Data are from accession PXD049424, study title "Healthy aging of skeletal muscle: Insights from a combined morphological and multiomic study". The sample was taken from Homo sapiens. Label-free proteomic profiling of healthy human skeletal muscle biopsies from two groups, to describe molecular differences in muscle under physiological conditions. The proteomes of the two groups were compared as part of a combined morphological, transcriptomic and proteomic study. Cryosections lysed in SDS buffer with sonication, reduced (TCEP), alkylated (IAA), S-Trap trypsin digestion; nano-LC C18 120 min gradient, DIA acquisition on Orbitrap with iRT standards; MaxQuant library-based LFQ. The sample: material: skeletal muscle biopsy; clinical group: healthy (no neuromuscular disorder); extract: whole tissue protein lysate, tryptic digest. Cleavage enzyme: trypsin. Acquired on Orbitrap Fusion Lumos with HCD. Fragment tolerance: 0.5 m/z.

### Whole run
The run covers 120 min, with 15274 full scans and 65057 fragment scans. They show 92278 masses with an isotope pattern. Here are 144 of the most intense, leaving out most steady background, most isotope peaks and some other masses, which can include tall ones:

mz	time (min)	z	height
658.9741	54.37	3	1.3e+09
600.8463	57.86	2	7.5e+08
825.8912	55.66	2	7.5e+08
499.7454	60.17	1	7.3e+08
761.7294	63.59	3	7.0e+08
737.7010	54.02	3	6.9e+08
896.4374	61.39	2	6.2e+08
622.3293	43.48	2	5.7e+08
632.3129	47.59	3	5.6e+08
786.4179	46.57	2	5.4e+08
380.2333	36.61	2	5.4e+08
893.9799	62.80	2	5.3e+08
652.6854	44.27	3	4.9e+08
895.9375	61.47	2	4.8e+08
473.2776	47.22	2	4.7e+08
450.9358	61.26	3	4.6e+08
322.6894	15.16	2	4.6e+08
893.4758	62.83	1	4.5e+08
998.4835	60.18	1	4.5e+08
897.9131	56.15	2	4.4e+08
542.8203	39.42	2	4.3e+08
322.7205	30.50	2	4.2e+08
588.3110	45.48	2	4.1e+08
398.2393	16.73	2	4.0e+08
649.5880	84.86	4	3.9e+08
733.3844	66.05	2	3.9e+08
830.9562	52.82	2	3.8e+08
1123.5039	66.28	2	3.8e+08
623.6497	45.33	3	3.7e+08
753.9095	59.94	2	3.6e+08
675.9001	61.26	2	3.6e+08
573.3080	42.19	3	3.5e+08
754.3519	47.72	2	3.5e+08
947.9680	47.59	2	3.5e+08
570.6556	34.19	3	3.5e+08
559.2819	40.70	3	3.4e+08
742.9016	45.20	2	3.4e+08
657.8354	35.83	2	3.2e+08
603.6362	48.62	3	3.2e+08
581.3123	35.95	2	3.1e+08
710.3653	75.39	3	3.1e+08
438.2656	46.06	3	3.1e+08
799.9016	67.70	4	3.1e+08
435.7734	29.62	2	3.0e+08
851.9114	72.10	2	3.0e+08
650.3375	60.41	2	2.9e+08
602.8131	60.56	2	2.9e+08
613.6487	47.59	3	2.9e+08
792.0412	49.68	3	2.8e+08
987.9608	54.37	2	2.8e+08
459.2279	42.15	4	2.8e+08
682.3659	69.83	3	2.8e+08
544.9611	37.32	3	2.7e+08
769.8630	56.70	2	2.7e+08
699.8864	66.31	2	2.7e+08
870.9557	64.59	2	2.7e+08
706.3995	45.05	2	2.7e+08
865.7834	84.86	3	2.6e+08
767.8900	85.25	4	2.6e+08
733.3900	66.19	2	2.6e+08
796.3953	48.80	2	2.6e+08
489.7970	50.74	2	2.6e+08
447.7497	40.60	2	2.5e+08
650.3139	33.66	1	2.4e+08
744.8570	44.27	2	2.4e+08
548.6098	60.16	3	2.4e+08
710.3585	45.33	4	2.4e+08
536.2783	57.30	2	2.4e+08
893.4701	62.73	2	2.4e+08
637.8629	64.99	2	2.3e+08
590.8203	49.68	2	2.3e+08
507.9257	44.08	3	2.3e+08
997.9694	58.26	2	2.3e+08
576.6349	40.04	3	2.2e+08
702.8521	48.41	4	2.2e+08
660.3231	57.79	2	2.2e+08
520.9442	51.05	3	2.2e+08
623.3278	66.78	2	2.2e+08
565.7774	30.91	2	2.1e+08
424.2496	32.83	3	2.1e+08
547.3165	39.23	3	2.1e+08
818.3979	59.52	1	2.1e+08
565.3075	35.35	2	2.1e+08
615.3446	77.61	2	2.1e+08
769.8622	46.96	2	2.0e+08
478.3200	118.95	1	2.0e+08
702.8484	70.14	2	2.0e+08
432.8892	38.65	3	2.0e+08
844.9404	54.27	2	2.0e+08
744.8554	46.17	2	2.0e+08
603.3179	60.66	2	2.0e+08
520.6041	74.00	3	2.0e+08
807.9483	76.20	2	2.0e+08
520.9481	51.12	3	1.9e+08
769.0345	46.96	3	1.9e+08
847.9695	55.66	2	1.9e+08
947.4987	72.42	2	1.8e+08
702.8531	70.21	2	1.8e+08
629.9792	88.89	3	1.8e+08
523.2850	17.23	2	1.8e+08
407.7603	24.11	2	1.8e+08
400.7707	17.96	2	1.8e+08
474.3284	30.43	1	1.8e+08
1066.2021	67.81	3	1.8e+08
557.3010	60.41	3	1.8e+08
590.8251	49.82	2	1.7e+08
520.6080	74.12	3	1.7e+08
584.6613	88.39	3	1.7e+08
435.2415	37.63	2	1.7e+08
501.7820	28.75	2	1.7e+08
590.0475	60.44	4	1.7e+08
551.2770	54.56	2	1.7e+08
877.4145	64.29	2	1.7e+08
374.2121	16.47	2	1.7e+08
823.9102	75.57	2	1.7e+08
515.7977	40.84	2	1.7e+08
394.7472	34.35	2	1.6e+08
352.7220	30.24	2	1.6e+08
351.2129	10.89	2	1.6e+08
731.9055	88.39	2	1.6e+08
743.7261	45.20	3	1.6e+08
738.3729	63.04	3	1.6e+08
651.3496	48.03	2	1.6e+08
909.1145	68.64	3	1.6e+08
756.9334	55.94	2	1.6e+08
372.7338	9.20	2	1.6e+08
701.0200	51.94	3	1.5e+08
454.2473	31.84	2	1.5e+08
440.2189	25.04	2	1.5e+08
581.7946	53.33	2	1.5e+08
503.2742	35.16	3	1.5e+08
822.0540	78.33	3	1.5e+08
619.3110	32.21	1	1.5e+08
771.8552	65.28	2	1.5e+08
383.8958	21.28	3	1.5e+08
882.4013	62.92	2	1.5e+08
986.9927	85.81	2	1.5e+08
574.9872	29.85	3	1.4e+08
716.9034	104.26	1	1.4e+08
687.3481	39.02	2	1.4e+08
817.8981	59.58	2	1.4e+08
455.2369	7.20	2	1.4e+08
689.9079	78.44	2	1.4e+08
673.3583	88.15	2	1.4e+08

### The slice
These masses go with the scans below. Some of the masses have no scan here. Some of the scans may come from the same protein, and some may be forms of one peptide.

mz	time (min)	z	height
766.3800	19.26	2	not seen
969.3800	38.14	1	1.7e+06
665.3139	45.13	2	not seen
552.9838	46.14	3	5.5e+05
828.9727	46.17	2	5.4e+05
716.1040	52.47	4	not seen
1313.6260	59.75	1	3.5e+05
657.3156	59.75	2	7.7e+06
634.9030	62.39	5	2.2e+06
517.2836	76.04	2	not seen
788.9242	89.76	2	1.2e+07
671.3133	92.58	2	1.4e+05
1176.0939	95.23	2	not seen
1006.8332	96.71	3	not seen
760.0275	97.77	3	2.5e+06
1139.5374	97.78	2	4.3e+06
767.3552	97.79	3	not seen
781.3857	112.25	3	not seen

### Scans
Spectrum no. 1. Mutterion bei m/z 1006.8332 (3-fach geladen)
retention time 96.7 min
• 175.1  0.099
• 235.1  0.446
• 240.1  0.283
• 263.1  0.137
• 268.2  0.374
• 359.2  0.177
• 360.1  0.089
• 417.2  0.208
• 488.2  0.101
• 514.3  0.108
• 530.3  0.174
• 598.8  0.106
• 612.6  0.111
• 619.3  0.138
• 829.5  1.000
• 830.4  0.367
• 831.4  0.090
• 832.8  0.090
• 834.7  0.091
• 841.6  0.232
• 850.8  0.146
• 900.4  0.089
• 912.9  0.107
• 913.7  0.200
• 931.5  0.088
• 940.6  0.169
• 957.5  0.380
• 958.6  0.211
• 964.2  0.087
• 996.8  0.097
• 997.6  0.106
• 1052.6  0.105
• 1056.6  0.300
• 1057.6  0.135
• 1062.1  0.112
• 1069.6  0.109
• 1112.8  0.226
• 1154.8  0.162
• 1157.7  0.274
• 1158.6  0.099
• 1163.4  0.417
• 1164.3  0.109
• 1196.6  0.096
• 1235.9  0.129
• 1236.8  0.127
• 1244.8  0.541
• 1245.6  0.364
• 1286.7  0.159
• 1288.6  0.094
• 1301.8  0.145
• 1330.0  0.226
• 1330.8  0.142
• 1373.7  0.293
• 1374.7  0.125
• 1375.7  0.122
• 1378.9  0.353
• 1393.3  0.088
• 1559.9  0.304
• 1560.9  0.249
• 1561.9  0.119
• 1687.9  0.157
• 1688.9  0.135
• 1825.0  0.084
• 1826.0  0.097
Peptide call: DFPGIYTTINAHQWSETVQPIMEALR as its M+1 isotope, tentative; alternatively DFPGIYTTINAHQ[Deamidated]WSETVQPIMEALR, speculative; alternatively DFPGIYTTIN[Deamidated]AHQWSETVQPIMEALR, speculative
Source protein: COP9 signalosome complex subunit 8 (COPS8, Q99627)
Ions assigned for the first candidate:
- y7, 829.5
- y21^2, 1244.8
- a2, 235.1
- y20^2, 1163.4
- y8, 957.5
- y7+i, 830.4
- y13, 1559.9
- y9, 1056.6
- y12, 1373.7
- y10, 1157.7
- y13+i, 1560.9
- y23^2 or b23^2, 1330.0
- y19^2, 1112.8
- y8+i, 958.6
- b4, 417.2
- y3, 359.2
- b5, 530.3
- y11, 1286.7
- y14, 1687.9
- b12, 1330.8
- y5, 619.3
- b2, 263.1
- y9+i, 1057.6
- y14+i, 1688.9
- y21-H2O^2, 1235.9
- y12+i, 1374.7
- y18^2, 1062.1
- y15^2, 912.9
- y4, 488.2
- y1, 175.1
- y10+i, 1158.6
- y15+i, 1826.0
- y15, 1825.0

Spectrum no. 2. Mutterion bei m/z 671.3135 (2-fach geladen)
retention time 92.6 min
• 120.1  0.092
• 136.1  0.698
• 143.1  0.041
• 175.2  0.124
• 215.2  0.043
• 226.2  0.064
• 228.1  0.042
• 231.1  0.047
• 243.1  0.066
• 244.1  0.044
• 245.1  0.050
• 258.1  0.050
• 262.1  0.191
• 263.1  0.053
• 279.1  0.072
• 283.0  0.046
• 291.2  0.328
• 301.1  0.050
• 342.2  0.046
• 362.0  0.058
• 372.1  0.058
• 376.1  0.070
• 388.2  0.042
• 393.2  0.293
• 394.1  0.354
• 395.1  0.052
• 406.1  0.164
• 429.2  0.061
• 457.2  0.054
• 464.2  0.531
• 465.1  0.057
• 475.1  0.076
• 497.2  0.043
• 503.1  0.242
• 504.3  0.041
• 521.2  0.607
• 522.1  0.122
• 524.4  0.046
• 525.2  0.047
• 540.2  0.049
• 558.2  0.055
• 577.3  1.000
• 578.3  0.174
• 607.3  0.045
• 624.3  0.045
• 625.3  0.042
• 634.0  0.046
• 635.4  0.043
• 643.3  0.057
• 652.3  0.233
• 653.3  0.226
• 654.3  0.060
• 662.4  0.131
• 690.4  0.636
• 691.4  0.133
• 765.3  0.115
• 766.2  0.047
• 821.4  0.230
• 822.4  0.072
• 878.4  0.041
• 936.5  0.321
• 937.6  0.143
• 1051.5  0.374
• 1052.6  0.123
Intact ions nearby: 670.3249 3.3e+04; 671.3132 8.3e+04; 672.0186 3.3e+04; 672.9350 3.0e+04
Peptide call: [Formyl]-VYDDMILAMSR, fair
Source protein: Myomesin-2 (MYOM2, P54296), if the peptide is right
Ions assigned:
- y5, 577.3
- imm. Y, 136.1
- y6, 690.4
- b4, 521.2
- y4, 464.2
- y9, 1051.5
- b2, 291.2
- y8, 936.5
- y3, 393.2
- b4-H2O, 503.1
- b5, 652.3
- y7, 821.4
- y2, 262.1
- y5+i, 578.3
- b3, 406.1
- y8+i, 937.6
- y6+i, 691.4
- prec-H2O^2, 662.4
- y1, 175.2
- y9+i, 1052.6
- b4+i, 522.1
- b6, 765.3
- y7+i, 822.4
- y3-NH3, 376.1
- y4+i, 465.1
- y2-NH3, 245.1
- b6+i, 766.2
- b3-H2O, 388.2
- b7, 878.4
- b4-H2O+i, 504.3

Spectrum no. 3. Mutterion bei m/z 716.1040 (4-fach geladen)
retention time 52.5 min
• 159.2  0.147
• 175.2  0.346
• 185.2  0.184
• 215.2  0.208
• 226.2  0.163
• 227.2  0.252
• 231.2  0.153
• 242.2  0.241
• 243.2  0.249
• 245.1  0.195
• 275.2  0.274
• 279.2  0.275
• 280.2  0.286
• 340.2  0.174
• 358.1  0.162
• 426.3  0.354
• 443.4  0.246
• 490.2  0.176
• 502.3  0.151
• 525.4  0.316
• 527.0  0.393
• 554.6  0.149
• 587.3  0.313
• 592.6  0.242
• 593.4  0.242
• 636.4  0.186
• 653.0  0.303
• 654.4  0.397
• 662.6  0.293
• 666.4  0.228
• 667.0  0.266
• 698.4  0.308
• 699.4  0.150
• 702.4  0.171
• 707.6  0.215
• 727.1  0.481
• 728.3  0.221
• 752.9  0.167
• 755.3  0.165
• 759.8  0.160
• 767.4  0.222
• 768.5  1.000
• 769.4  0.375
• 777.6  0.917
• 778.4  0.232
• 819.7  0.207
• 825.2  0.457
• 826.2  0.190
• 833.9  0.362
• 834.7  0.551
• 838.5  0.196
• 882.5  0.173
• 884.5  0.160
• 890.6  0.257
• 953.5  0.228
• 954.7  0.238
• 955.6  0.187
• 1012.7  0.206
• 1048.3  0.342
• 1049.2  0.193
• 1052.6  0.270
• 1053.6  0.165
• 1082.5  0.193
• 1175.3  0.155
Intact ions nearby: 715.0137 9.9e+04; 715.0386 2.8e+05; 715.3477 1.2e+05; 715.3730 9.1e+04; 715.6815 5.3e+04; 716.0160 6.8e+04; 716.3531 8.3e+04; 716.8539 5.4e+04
Peptide call: KPFPINHGETSDETLLEDAIEVC[Trioxidation]KK, fair
Source protein: Ubiquitin carboxyl-terminal hydrolase isozyme L3 (UCHL3, P15374), if the peptide is right
Ions assigned:
- b14-H2O^2, 768.5
- b14^2, 777.6
- b13^2, 727.1
- b15-H2O^2, 825.2
- y5, 654.4
- b15^2, 833.9
- y3, 426.3
- b19^2, 1048.3
- y4, 525.4
- b12^2, 662.6
- y2, 275.2
- b16^2, 890.6
- y8, 953.5
- y6, 767.4
- b18^2, 1012.7
- y7, 838.5
- y9, 1082.5
- y5-H2O, 636.4
- b2, 226.2

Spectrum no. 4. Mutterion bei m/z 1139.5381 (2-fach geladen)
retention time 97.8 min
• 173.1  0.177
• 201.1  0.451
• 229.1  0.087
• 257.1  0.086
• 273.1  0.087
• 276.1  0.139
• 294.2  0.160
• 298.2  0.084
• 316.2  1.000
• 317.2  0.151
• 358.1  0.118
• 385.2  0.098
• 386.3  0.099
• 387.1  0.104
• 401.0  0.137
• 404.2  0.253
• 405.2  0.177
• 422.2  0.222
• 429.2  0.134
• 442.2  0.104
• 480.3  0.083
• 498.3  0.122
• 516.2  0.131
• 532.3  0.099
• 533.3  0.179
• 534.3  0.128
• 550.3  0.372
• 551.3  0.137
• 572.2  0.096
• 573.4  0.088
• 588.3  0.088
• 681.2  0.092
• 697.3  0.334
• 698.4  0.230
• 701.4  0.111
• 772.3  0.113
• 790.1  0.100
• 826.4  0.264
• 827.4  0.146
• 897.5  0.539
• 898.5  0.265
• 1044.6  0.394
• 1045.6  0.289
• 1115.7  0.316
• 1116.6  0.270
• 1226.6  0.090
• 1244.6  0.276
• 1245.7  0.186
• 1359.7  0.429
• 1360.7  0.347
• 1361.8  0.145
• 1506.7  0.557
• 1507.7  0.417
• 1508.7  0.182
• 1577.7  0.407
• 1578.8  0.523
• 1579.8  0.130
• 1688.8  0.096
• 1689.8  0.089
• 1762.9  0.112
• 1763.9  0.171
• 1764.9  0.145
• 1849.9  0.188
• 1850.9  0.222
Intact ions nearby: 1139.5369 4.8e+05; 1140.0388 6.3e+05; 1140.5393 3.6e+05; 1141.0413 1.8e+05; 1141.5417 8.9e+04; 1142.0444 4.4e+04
Peptide call: SLDLSGQAFDEAFAEFQQFK, firm
Source protein: Myomesin-2 (MYOM2, P54296)
Ions assigned:
- b3, 316.2
- y12, 1506.7
- y7, 897.5
- b2, 201.1
- y11, 1359.7
- y12+i, 1507.7
- y13, 1577.7
- y8, 1044.6
- y4, 550.3
- y11+i, 1360.7
- y5, 697.3
- y9, 1115.7
- y8+i, 1045.6
- y10, 1244.6
- y9+i, 1116.6
- y7+i, 898.5
- y6, 826.4
- y3-H2O, 404.2
- y16+i, 1850.9
- y3, 422.2
- y16, 1849.9
- y10+i, 1245.7
- y4-NH3, 533.3
- a2, 173.1
- y2, 294.2
- y6+i, 827.4
- y2-H2O, 276.1
- y4+i, 551.3
- b4, 429.2
- b5, 516.2
- b5-H2O, 498.3
- b8, 772.3
- y15, 1762.9
- b7, 701.4
- y4-H2O, 532.3
- y14-NH3, 1688.8
- y10-H2O, 1226.6
- y14-NH3+i, 1689.8
- b3-H2O, 298.2

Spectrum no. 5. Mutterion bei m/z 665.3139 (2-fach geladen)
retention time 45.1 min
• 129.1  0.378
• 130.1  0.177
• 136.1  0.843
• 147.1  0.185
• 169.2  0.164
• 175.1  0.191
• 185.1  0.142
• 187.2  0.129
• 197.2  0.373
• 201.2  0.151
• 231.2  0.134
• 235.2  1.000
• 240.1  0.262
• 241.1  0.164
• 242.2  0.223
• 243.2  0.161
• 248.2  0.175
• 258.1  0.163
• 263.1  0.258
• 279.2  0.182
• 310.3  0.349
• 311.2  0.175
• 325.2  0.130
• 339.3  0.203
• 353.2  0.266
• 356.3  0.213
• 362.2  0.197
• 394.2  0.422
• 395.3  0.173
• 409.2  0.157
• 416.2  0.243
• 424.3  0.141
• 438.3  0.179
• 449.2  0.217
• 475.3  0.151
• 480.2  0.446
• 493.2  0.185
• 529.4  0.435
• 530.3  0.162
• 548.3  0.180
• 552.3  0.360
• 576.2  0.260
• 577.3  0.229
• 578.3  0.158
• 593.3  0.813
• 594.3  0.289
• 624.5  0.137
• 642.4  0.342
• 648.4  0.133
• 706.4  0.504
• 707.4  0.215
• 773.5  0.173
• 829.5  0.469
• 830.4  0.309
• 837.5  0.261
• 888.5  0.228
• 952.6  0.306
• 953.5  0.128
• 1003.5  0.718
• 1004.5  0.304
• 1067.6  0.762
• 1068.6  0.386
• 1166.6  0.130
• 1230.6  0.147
Peptide call: VYDDMILAM[Oxidation]SR, firm
Source protein: Myomesin-2 (MYOM2, P54296)
Ions assigned:
- a2, 235.2
- imm. Y, 136.1
- y5, 593.3
- y9, 1067.6
- y6, 706.4
- y4, 480.2
- y8, 952.6
- y5+i, 594.3
- y7, 837.5
- b2, 263.1
- y6+i, 707.4
- y1, 175.1
- b4, 493.2
- y3, 409.2
- b4-H2O, 475.3
- y10, 1230.6
- y8+i, 953.5

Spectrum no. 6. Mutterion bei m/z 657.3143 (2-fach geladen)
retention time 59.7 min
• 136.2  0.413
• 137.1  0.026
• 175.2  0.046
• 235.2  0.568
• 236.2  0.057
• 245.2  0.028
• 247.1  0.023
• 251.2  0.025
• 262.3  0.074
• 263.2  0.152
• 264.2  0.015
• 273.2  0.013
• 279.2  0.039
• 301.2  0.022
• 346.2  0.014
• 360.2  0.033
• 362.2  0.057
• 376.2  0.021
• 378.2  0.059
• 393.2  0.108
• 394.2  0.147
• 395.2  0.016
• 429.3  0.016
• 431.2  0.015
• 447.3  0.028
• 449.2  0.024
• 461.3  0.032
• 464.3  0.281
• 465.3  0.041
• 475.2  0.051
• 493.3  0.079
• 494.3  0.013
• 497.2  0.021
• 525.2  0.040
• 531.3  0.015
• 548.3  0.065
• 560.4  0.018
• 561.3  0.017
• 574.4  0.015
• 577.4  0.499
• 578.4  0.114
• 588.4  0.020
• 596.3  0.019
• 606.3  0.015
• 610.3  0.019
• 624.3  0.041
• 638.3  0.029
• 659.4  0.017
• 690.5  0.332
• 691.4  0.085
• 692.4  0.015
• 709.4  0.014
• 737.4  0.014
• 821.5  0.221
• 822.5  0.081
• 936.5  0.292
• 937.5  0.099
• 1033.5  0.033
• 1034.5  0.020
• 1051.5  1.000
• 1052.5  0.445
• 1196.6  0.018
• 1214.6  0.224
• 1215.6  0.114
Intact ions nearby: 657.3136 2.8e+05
Against scan 5, the neutral mass is about 16.00 Da lighter. The peaks in common include scan 5's b2, b4 and y1. Moved by the same mass: that scan's y3 to 393.2, y4 to 464.3, y5 to 577.4, y6 to 690.5, y7 to 821.5.
Peptide call: VYDDMILAMSR, firm
Source protein: Myomesin-2 (MYOM2, P54296)
Ions assigned:
- y9, 1051.5
- a2, 235.2
- y5, 577.4
- imm. Y, 136.2
- y6, 690.5
- y8, 936.5
- y4, 464.3
- y10, 1214.6
- y7, 821.5
- b2, 263.2
- y10+i, 1215.6
- y5+i, 578.4
- y3, 393.2
- y8+i, 937.5
- y6+i, 691.4
- y7+i, 822.5
- b4, 493.3
- y2, 262.3
- b3, 378.2
- b4-H2O, 475.2
- y1, 175.2
- b5, 624.3
- b3-H2O, 360.2
- y9-H2O, 1033.5
- y4-NH3, 447.3
- y3-NH3, 376.2
- y10-H2O, 1196.6
- b5-H2O, 606.3
- b6, 737.4
- b4+i, 494.3

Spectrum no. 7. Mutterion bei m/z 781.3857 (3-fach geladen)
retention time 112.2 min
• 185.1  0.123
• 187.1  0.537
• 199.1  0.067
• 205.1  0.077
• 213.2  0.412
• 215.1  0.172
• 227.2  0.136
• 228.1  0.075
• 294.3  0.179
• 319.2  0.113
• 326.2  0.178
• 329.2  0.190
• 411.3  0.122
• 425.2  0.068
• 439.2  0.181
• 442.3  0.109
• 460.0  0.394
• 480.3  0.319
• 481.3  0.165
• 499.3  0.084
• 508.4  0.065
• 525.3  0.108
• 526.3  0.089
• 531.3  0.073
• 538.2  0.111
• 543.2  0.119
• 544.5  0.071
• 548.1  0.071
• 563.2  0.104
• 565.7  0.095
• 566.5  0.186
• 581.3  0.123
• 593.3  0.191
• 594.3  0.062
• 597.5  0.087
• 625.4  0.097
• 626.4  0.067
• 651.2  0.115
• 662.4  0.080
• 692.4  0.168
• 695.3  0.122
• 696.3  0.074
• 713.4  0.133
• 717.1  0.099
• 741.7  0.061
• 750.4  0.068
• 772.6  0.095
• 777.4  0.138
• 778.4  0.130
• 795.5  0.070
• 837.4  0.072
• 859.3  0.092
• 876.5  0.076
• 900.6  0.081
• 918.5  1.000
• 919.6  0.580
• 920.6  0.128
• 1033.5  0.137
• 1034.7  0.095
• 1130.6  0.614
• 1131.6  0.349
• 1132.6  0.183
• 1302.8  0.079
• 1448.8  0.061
Peptide call: TLNLTC[Trioxidation]TVFGNPDPEVIWFK, good
Source protein: Myomesin-2 (MYOM2, P54296)
Ions assigned:
- y7, 918.5
- y9, 1130.6
- y7+i, 919.6
- a2, 187.1
- y7^2, 460.0
- y9+i, 1131.6
- y3, 480.3
- y4, 593.3
- b3, 329.2
- y2, 294.3
- b2, 215.1
- y5, 692.4
- b7-H2O, 777.4
- y8, 1033.5
- y6^2, 411.3
- b5, 543.2
- y11^2, 651.2
- b4, 442.3
- b5-H2O, 525.3
- y8+i, 1034.7
- y9^2, 565.7
- y15^2, 900.6
- b8-H2O, 876.5
- b7, 795.5
- b4-NH3, 425.2
- y4+i, 594.3
- y12, 1448.8

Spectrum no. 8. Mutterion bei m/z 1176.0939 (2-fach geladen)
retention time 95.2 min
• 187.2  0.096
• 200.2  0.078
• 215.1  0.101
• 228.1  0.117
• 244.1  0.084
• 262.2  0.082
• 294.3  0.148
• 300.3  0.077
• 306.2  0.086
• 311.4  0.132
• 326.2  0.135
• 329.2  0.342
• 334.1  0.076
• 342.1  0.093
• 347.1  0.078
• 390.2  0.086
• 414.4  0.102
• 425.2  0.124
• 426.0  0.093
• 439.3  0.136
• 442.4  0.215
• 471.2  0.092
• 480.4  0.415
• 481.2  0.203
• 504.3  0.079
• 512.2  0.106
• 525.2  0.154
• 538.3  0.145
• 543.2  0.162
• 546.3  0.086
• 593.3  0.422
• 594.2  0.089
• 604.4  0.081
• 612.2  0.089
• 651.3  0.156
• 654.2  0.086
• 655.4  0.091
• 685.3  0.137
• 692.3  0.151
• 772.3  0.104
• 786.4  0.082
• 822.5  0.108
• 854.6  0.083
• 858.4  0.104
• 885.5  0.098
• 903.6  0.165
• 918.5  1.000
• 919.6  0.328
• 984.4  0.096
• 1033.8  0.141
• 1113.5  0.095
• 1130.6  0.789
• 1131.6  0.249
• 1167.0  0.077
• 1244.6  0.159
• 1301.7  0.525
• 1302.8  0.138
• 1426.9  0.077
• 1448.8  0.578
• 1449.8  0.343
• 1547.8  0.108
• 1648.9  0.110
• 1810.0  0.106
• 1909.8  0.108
Compared with scan 7, the neutral mass is about 9.04 Da heavier. Shared peaks include that scan's y3, y4, y5, y7, y8, y9, y11^2 and y12.
Peptide call: TLNLTC[Carbamidomethyl]TVFGNPDPEVIWFK, firm
Source protein: Myomesin-2 (MYOM2, P54296)
Ions assigned:
- y7, 918.5
- y9, 1130.6
- y12, 1448.8
- y11, 1301.7
- y4, 593.3
- y3, 480.4
- y12+i, 1449.8
- b3, 329.2
- y7+i, 919.6
- y9+i, 1131.6
- b4, 442.4
- b8, 903.6
- b5, 543.2
- y10, 1244.6
- y11^2, 651.3
- b5-H2O, 525.2
- y5, 692.3
- y2, 294.3
- y8, 1033.8
- y11+i, 1302.8
- b6-H2O, 685.3
- b3-H2O, 311.4
- b4-NH3, 425.2
- y14, 1648.9
- y16, 1909.8
- y13, 1547.8
- a4, 414.4
- b2, 215.1
- b8-H2O, 885.5
- a2, 187.2
- y9-NH3, 1113.5
- y4+i, 594.2
- b7-H2O, 786.4
- prec-H2O^2, 1167.0

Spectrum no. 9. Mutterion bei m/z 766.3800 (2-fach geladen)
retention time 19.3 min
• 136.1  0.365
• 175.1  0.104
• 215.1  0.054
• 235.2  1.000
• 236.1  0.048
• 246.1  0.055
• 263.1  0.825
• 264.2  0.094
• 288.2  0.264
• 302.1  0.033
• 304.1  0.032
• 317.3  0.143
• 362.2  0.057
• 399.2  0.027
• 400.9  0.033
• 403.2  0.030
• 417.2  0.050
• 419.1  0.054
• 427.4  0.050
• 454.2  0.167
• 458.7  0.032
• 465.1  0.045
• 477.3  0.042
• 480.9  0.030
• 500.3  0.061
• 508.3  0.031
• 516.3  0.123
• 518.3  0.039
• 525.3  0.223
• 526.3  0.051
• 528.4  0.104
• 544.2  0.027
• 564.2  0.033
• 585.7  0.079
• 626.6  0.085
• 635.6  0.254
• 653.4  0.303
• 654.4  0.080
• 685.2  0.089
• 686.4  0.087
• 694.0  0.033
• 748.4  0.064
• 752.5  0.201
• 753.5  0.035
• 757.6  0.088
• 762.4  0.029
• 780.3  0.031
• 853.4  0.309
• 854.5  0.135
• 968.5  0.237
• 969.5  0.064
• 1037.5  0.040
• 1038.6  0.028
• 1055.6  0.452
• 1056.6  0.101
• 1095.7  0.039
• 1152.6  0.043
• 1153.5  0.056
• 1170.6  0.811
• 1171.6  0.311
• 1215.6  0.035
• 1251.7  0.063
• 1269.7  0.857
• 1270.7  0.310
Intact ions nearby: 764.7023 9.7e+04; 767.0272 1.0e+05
Peptide call: YVVDSDTVQAHAAR, firm
Source protein: Synaptopodin-2 (SYNPO2, Q9UMS6)
Ions assigned:
- a2, 235.2
- y12, 1269.7
- b2, 263.1
- y11, 1170.6
- y10, 1055.6
- y11+i, 1171.6
- y12+i, 1270.7
- y8, 853.4
- y6, 653.4
- y12^2, 635.6
- y9, 968.5
- y5, 525.3
- y7, 752.5
- y4, 454.2
- y3, 317.3
- y8+i, 854.5
- y10^2, 528.4
- y1, 175.1
- y10+i, 1056.6
- y13^2, 685.2
- prec-H2O^2, 757.6
- y12-H2O^2, 626.6
- y6+i, 654.4
- y9+i, 969.5
- y12-H2O, 1251.7
- b3, 362.2
- y11-NH3, 1153.5
- y5+i, 526.3
- y8^2, 427.4
- y11-H2O, 1152.6
- b4, 477.3
- y10-H2O, 1037.5
- b11, 1215.6
- y7+i, 753.5
- b5, 564.2
- y5-NH3, 508.3
- b7, 780.3
- b7-H2O, 762.4
- y10-H2O+i, 1038.6

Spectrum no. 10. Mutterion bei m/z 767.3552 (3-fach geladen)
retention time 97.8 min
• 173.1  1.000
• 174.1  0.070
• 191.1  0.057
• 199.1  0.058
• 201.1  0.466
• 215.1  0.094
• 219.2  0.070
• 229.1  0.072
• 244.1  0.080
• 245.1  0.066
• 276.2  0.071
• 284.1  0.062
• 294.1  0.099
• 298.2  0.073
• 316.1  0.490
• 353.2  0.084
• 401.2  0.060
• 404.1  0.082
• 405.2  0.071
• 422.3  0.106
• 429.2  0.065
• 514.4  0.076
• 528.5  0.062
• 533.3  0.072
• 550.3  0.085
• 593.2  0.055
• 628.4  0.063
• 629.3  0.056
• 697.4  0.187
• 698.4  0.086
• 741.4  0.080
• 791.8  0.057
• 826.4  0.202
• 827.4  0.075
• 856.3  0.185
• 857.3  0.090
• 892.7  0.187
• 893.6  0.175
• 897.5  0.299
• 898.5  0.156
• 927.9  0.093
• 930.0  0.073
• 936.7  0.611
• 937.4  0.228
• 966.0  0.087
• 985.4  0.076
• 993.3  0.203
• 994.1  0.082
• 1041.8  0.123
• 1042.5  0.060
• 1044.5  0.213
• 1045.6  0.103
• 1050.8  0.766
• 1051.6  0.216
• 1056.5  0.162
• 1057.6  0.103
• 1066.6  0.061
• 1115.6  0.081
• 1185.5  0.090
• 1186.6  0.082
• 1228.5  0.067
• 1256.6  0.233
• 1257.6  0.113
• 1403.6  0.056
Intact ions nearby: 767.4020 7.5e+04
Relative to scan 4, the neutral mass is about 21.98 Da heavier. Recurring here: that scan's y2, y3, y4, y5, y6, y7, y8 and y9.
Peptide call: SLDLSGQAFDEAFAEFQQFK + a sodium ion in place of a proton (+21.982 Da) (site open), good
Source protein: Myomesin-2 (MYOM2, P54296)
Ions assigned:
- a2, 173.1
- y18^2, 1050.8
- y16^2, 936.7
- b3, 316.1
- b2, 201.1
- y7, 897.5
- b12, 1256.6
- y8, 1044.5
- y17^2, 993.3
- y6, 826.4
- y5, 697.4
- y15^2, 892.7
- b10, 1056.5
- y7+i, 898.5
- b12+i, 1257.6
- y3, 422.3
- b10+i, 1057.6
- y8+i, 1045.6
- y2, 294.1
- b11, 1185.5
- y5+i, 698.4
- y4, 550.3
- b11+i, 1186.6
- y9, 1115.6
- y6+i, 827.4
- b3-H2O, 298.2
- y4-NH3, 533.3
- b4, 429.2
- b13, 1403.6
- b11^2, 593.2

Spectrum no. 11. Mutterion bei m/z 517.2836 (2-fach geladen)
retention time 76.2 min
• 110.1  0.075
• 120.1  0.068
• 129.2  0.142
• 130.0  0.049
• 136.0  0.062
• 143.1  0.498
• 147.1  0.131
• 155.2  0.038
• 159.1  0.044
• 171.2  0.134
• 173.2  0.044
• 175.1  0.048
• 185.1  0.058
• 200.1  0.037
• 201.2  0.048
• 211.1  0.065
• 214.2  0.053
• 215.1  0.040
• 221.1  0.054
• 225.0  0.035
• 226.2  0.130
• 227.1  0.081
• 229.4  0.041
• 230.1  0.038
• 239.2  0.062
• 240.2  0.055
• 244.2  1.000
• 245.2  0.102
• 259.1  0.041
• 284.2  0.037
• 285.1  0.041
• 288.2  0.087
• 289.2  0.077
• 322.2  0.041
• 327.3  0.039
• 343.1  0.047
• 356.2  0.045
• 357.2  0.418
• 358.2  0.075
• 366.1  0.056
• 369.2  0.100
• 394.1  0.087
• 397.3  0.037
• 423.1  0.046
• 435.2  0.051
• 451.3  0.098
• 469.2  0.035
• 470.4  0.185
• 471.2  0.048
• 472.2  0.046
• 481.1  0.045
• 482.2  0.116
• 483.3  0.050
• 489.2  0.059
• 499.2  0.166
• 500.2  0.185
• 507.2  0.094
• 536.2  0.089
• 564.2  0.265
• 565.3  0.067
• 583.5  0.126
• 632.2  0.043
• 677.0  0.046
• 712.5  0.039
Peptide call: GIC[Trioxidation]ELLIPK, good
Source protein: Myomesin-2 (MYOM2, P54296)
Ions assigned:
- y2, 244.2
- a2, 143.1
- y3, 357.2
- b5, 564.2
- y4, 470.4
- y1-H2O, 129.2
- b2, 171.2
- y1, 147.1
- y2-H2O, 226.2
- y5, 583.5
- b4, 451.3
- y3+i, 358.2
- b5+i, 565.3
- y4+i, 471.2
- b3, 322.2
- y6, 712.5

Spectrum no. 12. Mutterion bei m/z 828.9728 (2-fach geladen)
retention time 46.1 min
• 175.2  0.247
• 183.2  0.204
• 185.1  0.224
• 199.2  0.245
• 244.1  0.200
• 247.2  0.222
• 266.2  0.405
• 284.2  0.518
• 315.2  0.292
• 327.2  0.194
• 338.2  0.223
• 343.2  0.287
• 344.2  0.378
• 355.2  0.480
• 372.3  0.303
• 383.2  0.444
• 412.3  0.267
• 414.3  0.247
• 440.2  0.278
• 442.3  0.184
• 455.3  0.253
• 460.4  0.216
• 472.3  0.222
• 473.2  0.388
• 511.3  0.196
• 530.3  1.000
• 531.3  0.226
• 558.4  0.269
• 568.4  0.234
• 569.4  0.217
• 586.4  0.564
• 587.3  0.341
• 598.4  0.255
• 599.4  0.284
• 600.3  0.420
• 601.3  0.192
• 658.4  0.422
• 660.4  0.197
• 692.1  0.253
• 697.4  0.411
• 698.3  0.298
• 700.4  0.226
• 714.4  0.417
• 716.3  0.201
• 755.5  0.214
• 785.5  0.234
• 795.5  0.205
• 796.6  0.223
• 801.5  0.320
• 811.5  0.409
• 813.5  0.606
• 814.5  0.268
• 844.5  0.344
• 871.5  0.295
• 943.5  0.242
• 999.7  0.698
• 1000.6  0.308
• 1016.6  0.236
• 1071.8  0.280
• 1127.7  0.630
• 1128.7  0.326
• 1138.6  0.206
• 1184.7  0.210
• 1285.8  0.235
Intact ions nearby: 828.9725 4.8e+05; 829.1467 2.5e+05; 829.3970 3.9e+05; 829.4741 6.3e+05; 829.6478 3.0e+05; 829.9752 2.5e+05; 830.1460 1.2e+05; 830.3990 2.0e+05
Peptide call: KSGVTIQVWKPSVVE, firm
Source protein: Synaptopodin-2 (SYNPO2, Q9UMS6)
Ions assigned:
- y5, 530.3
- b9, 999.7
- b10, 1127.7
- b8, 813.5
- b6, 586.4
- b4-NH3, 355.2
- y6, 658.4
- b7, 714.4
- b5, 473.2
- a4, 344.2
- y7, 844.5
- b10+i, 1128.7
- b9+i, 1000.6
- b4, 372.3
- a6, 558.4
- b8+i, 814.5
- b5-H2O, 455.3
- b2-NH3, 199.2
- y8, 943.5
- y11, 1285.8
- b6-H2O, 568.4
- a8, 785.5
- y5+i, 531.3
- b8-NH3, 796.6
- y2, 247.2
- y8^2, 472.3
- b14^2, 755.5
- y10, 1184.7
- b8-H2O, 795.5

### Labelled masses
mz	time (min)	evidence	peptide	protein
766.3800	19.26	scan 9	YVVDSDTVQAHAAR	SYNPO2
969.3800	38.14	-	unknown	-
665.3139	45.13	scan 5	VYDDMILAM[Oxidation]SR	MYOM2
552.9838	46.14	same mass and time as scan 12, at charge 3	KSGVTIQVWKPSVVE	SYNPO2
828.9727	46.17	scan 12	KSGVTIQVWKPSVVE	SYNPO2
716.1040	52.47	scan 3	KPFPINHGETSDETLLEDAIEVC[Trioxidation]KK (uncertain)	UCHL3, if the peptide is right
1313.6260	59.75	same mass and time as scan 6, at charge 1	VYDDMILAMSR	MYOM2
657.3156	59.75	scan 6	VYDDMILAMSR	MYOM2
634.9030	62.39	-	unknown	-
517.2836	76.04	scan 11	GIC[Trioxidation]ELLIPK	MYOM2
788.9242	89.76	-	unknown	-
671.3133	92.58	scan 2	[Formyl]-VYDDMILAMSR (uncertain)	MYOM2, if the peptide is right
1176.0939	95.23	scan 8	TLNLTC[Carbamidomethyl]TVFGNPDPEVIWFK	MYOM2
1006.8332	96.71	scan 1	DFPGIYTTINAHQWSETVQPIMEALR as its M+1 isotope (modification uncertain)	COPS8
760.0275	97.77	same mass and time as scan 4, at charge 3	SLDLSGQAFDEAFAEFQQFK	MYOM2
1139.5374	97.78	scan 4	SLDLSGQAFDEAFAEFQQFK	MYOM2
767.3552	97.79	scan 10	SLDLSGQAFDEAFAEFQQFK + a sodium ion in place of a proton (+21.982 Da) (site open)	MYOM2
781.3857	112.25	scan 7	TLNLTC[Trioxidation]TVFGNPDPEVIWFK	MYOM2

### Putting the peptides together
- Scans 4, 5, 6, 7, 8, 10 and 11: 4 peptides of Myomesin-2 (MYOM2, P54296). These scans cover residues 1181-1189, 1219-1229, 1315-1334 and 1361-1380 of its 1465 residues. Scan 2 may belong here too.
- Scans 9 and 12: 2 peptides of Synaptopodin-2 (SYNPO2, Q9UMS6). These scans cover residues 886-899 and 1078-1092 of its 1093 residues.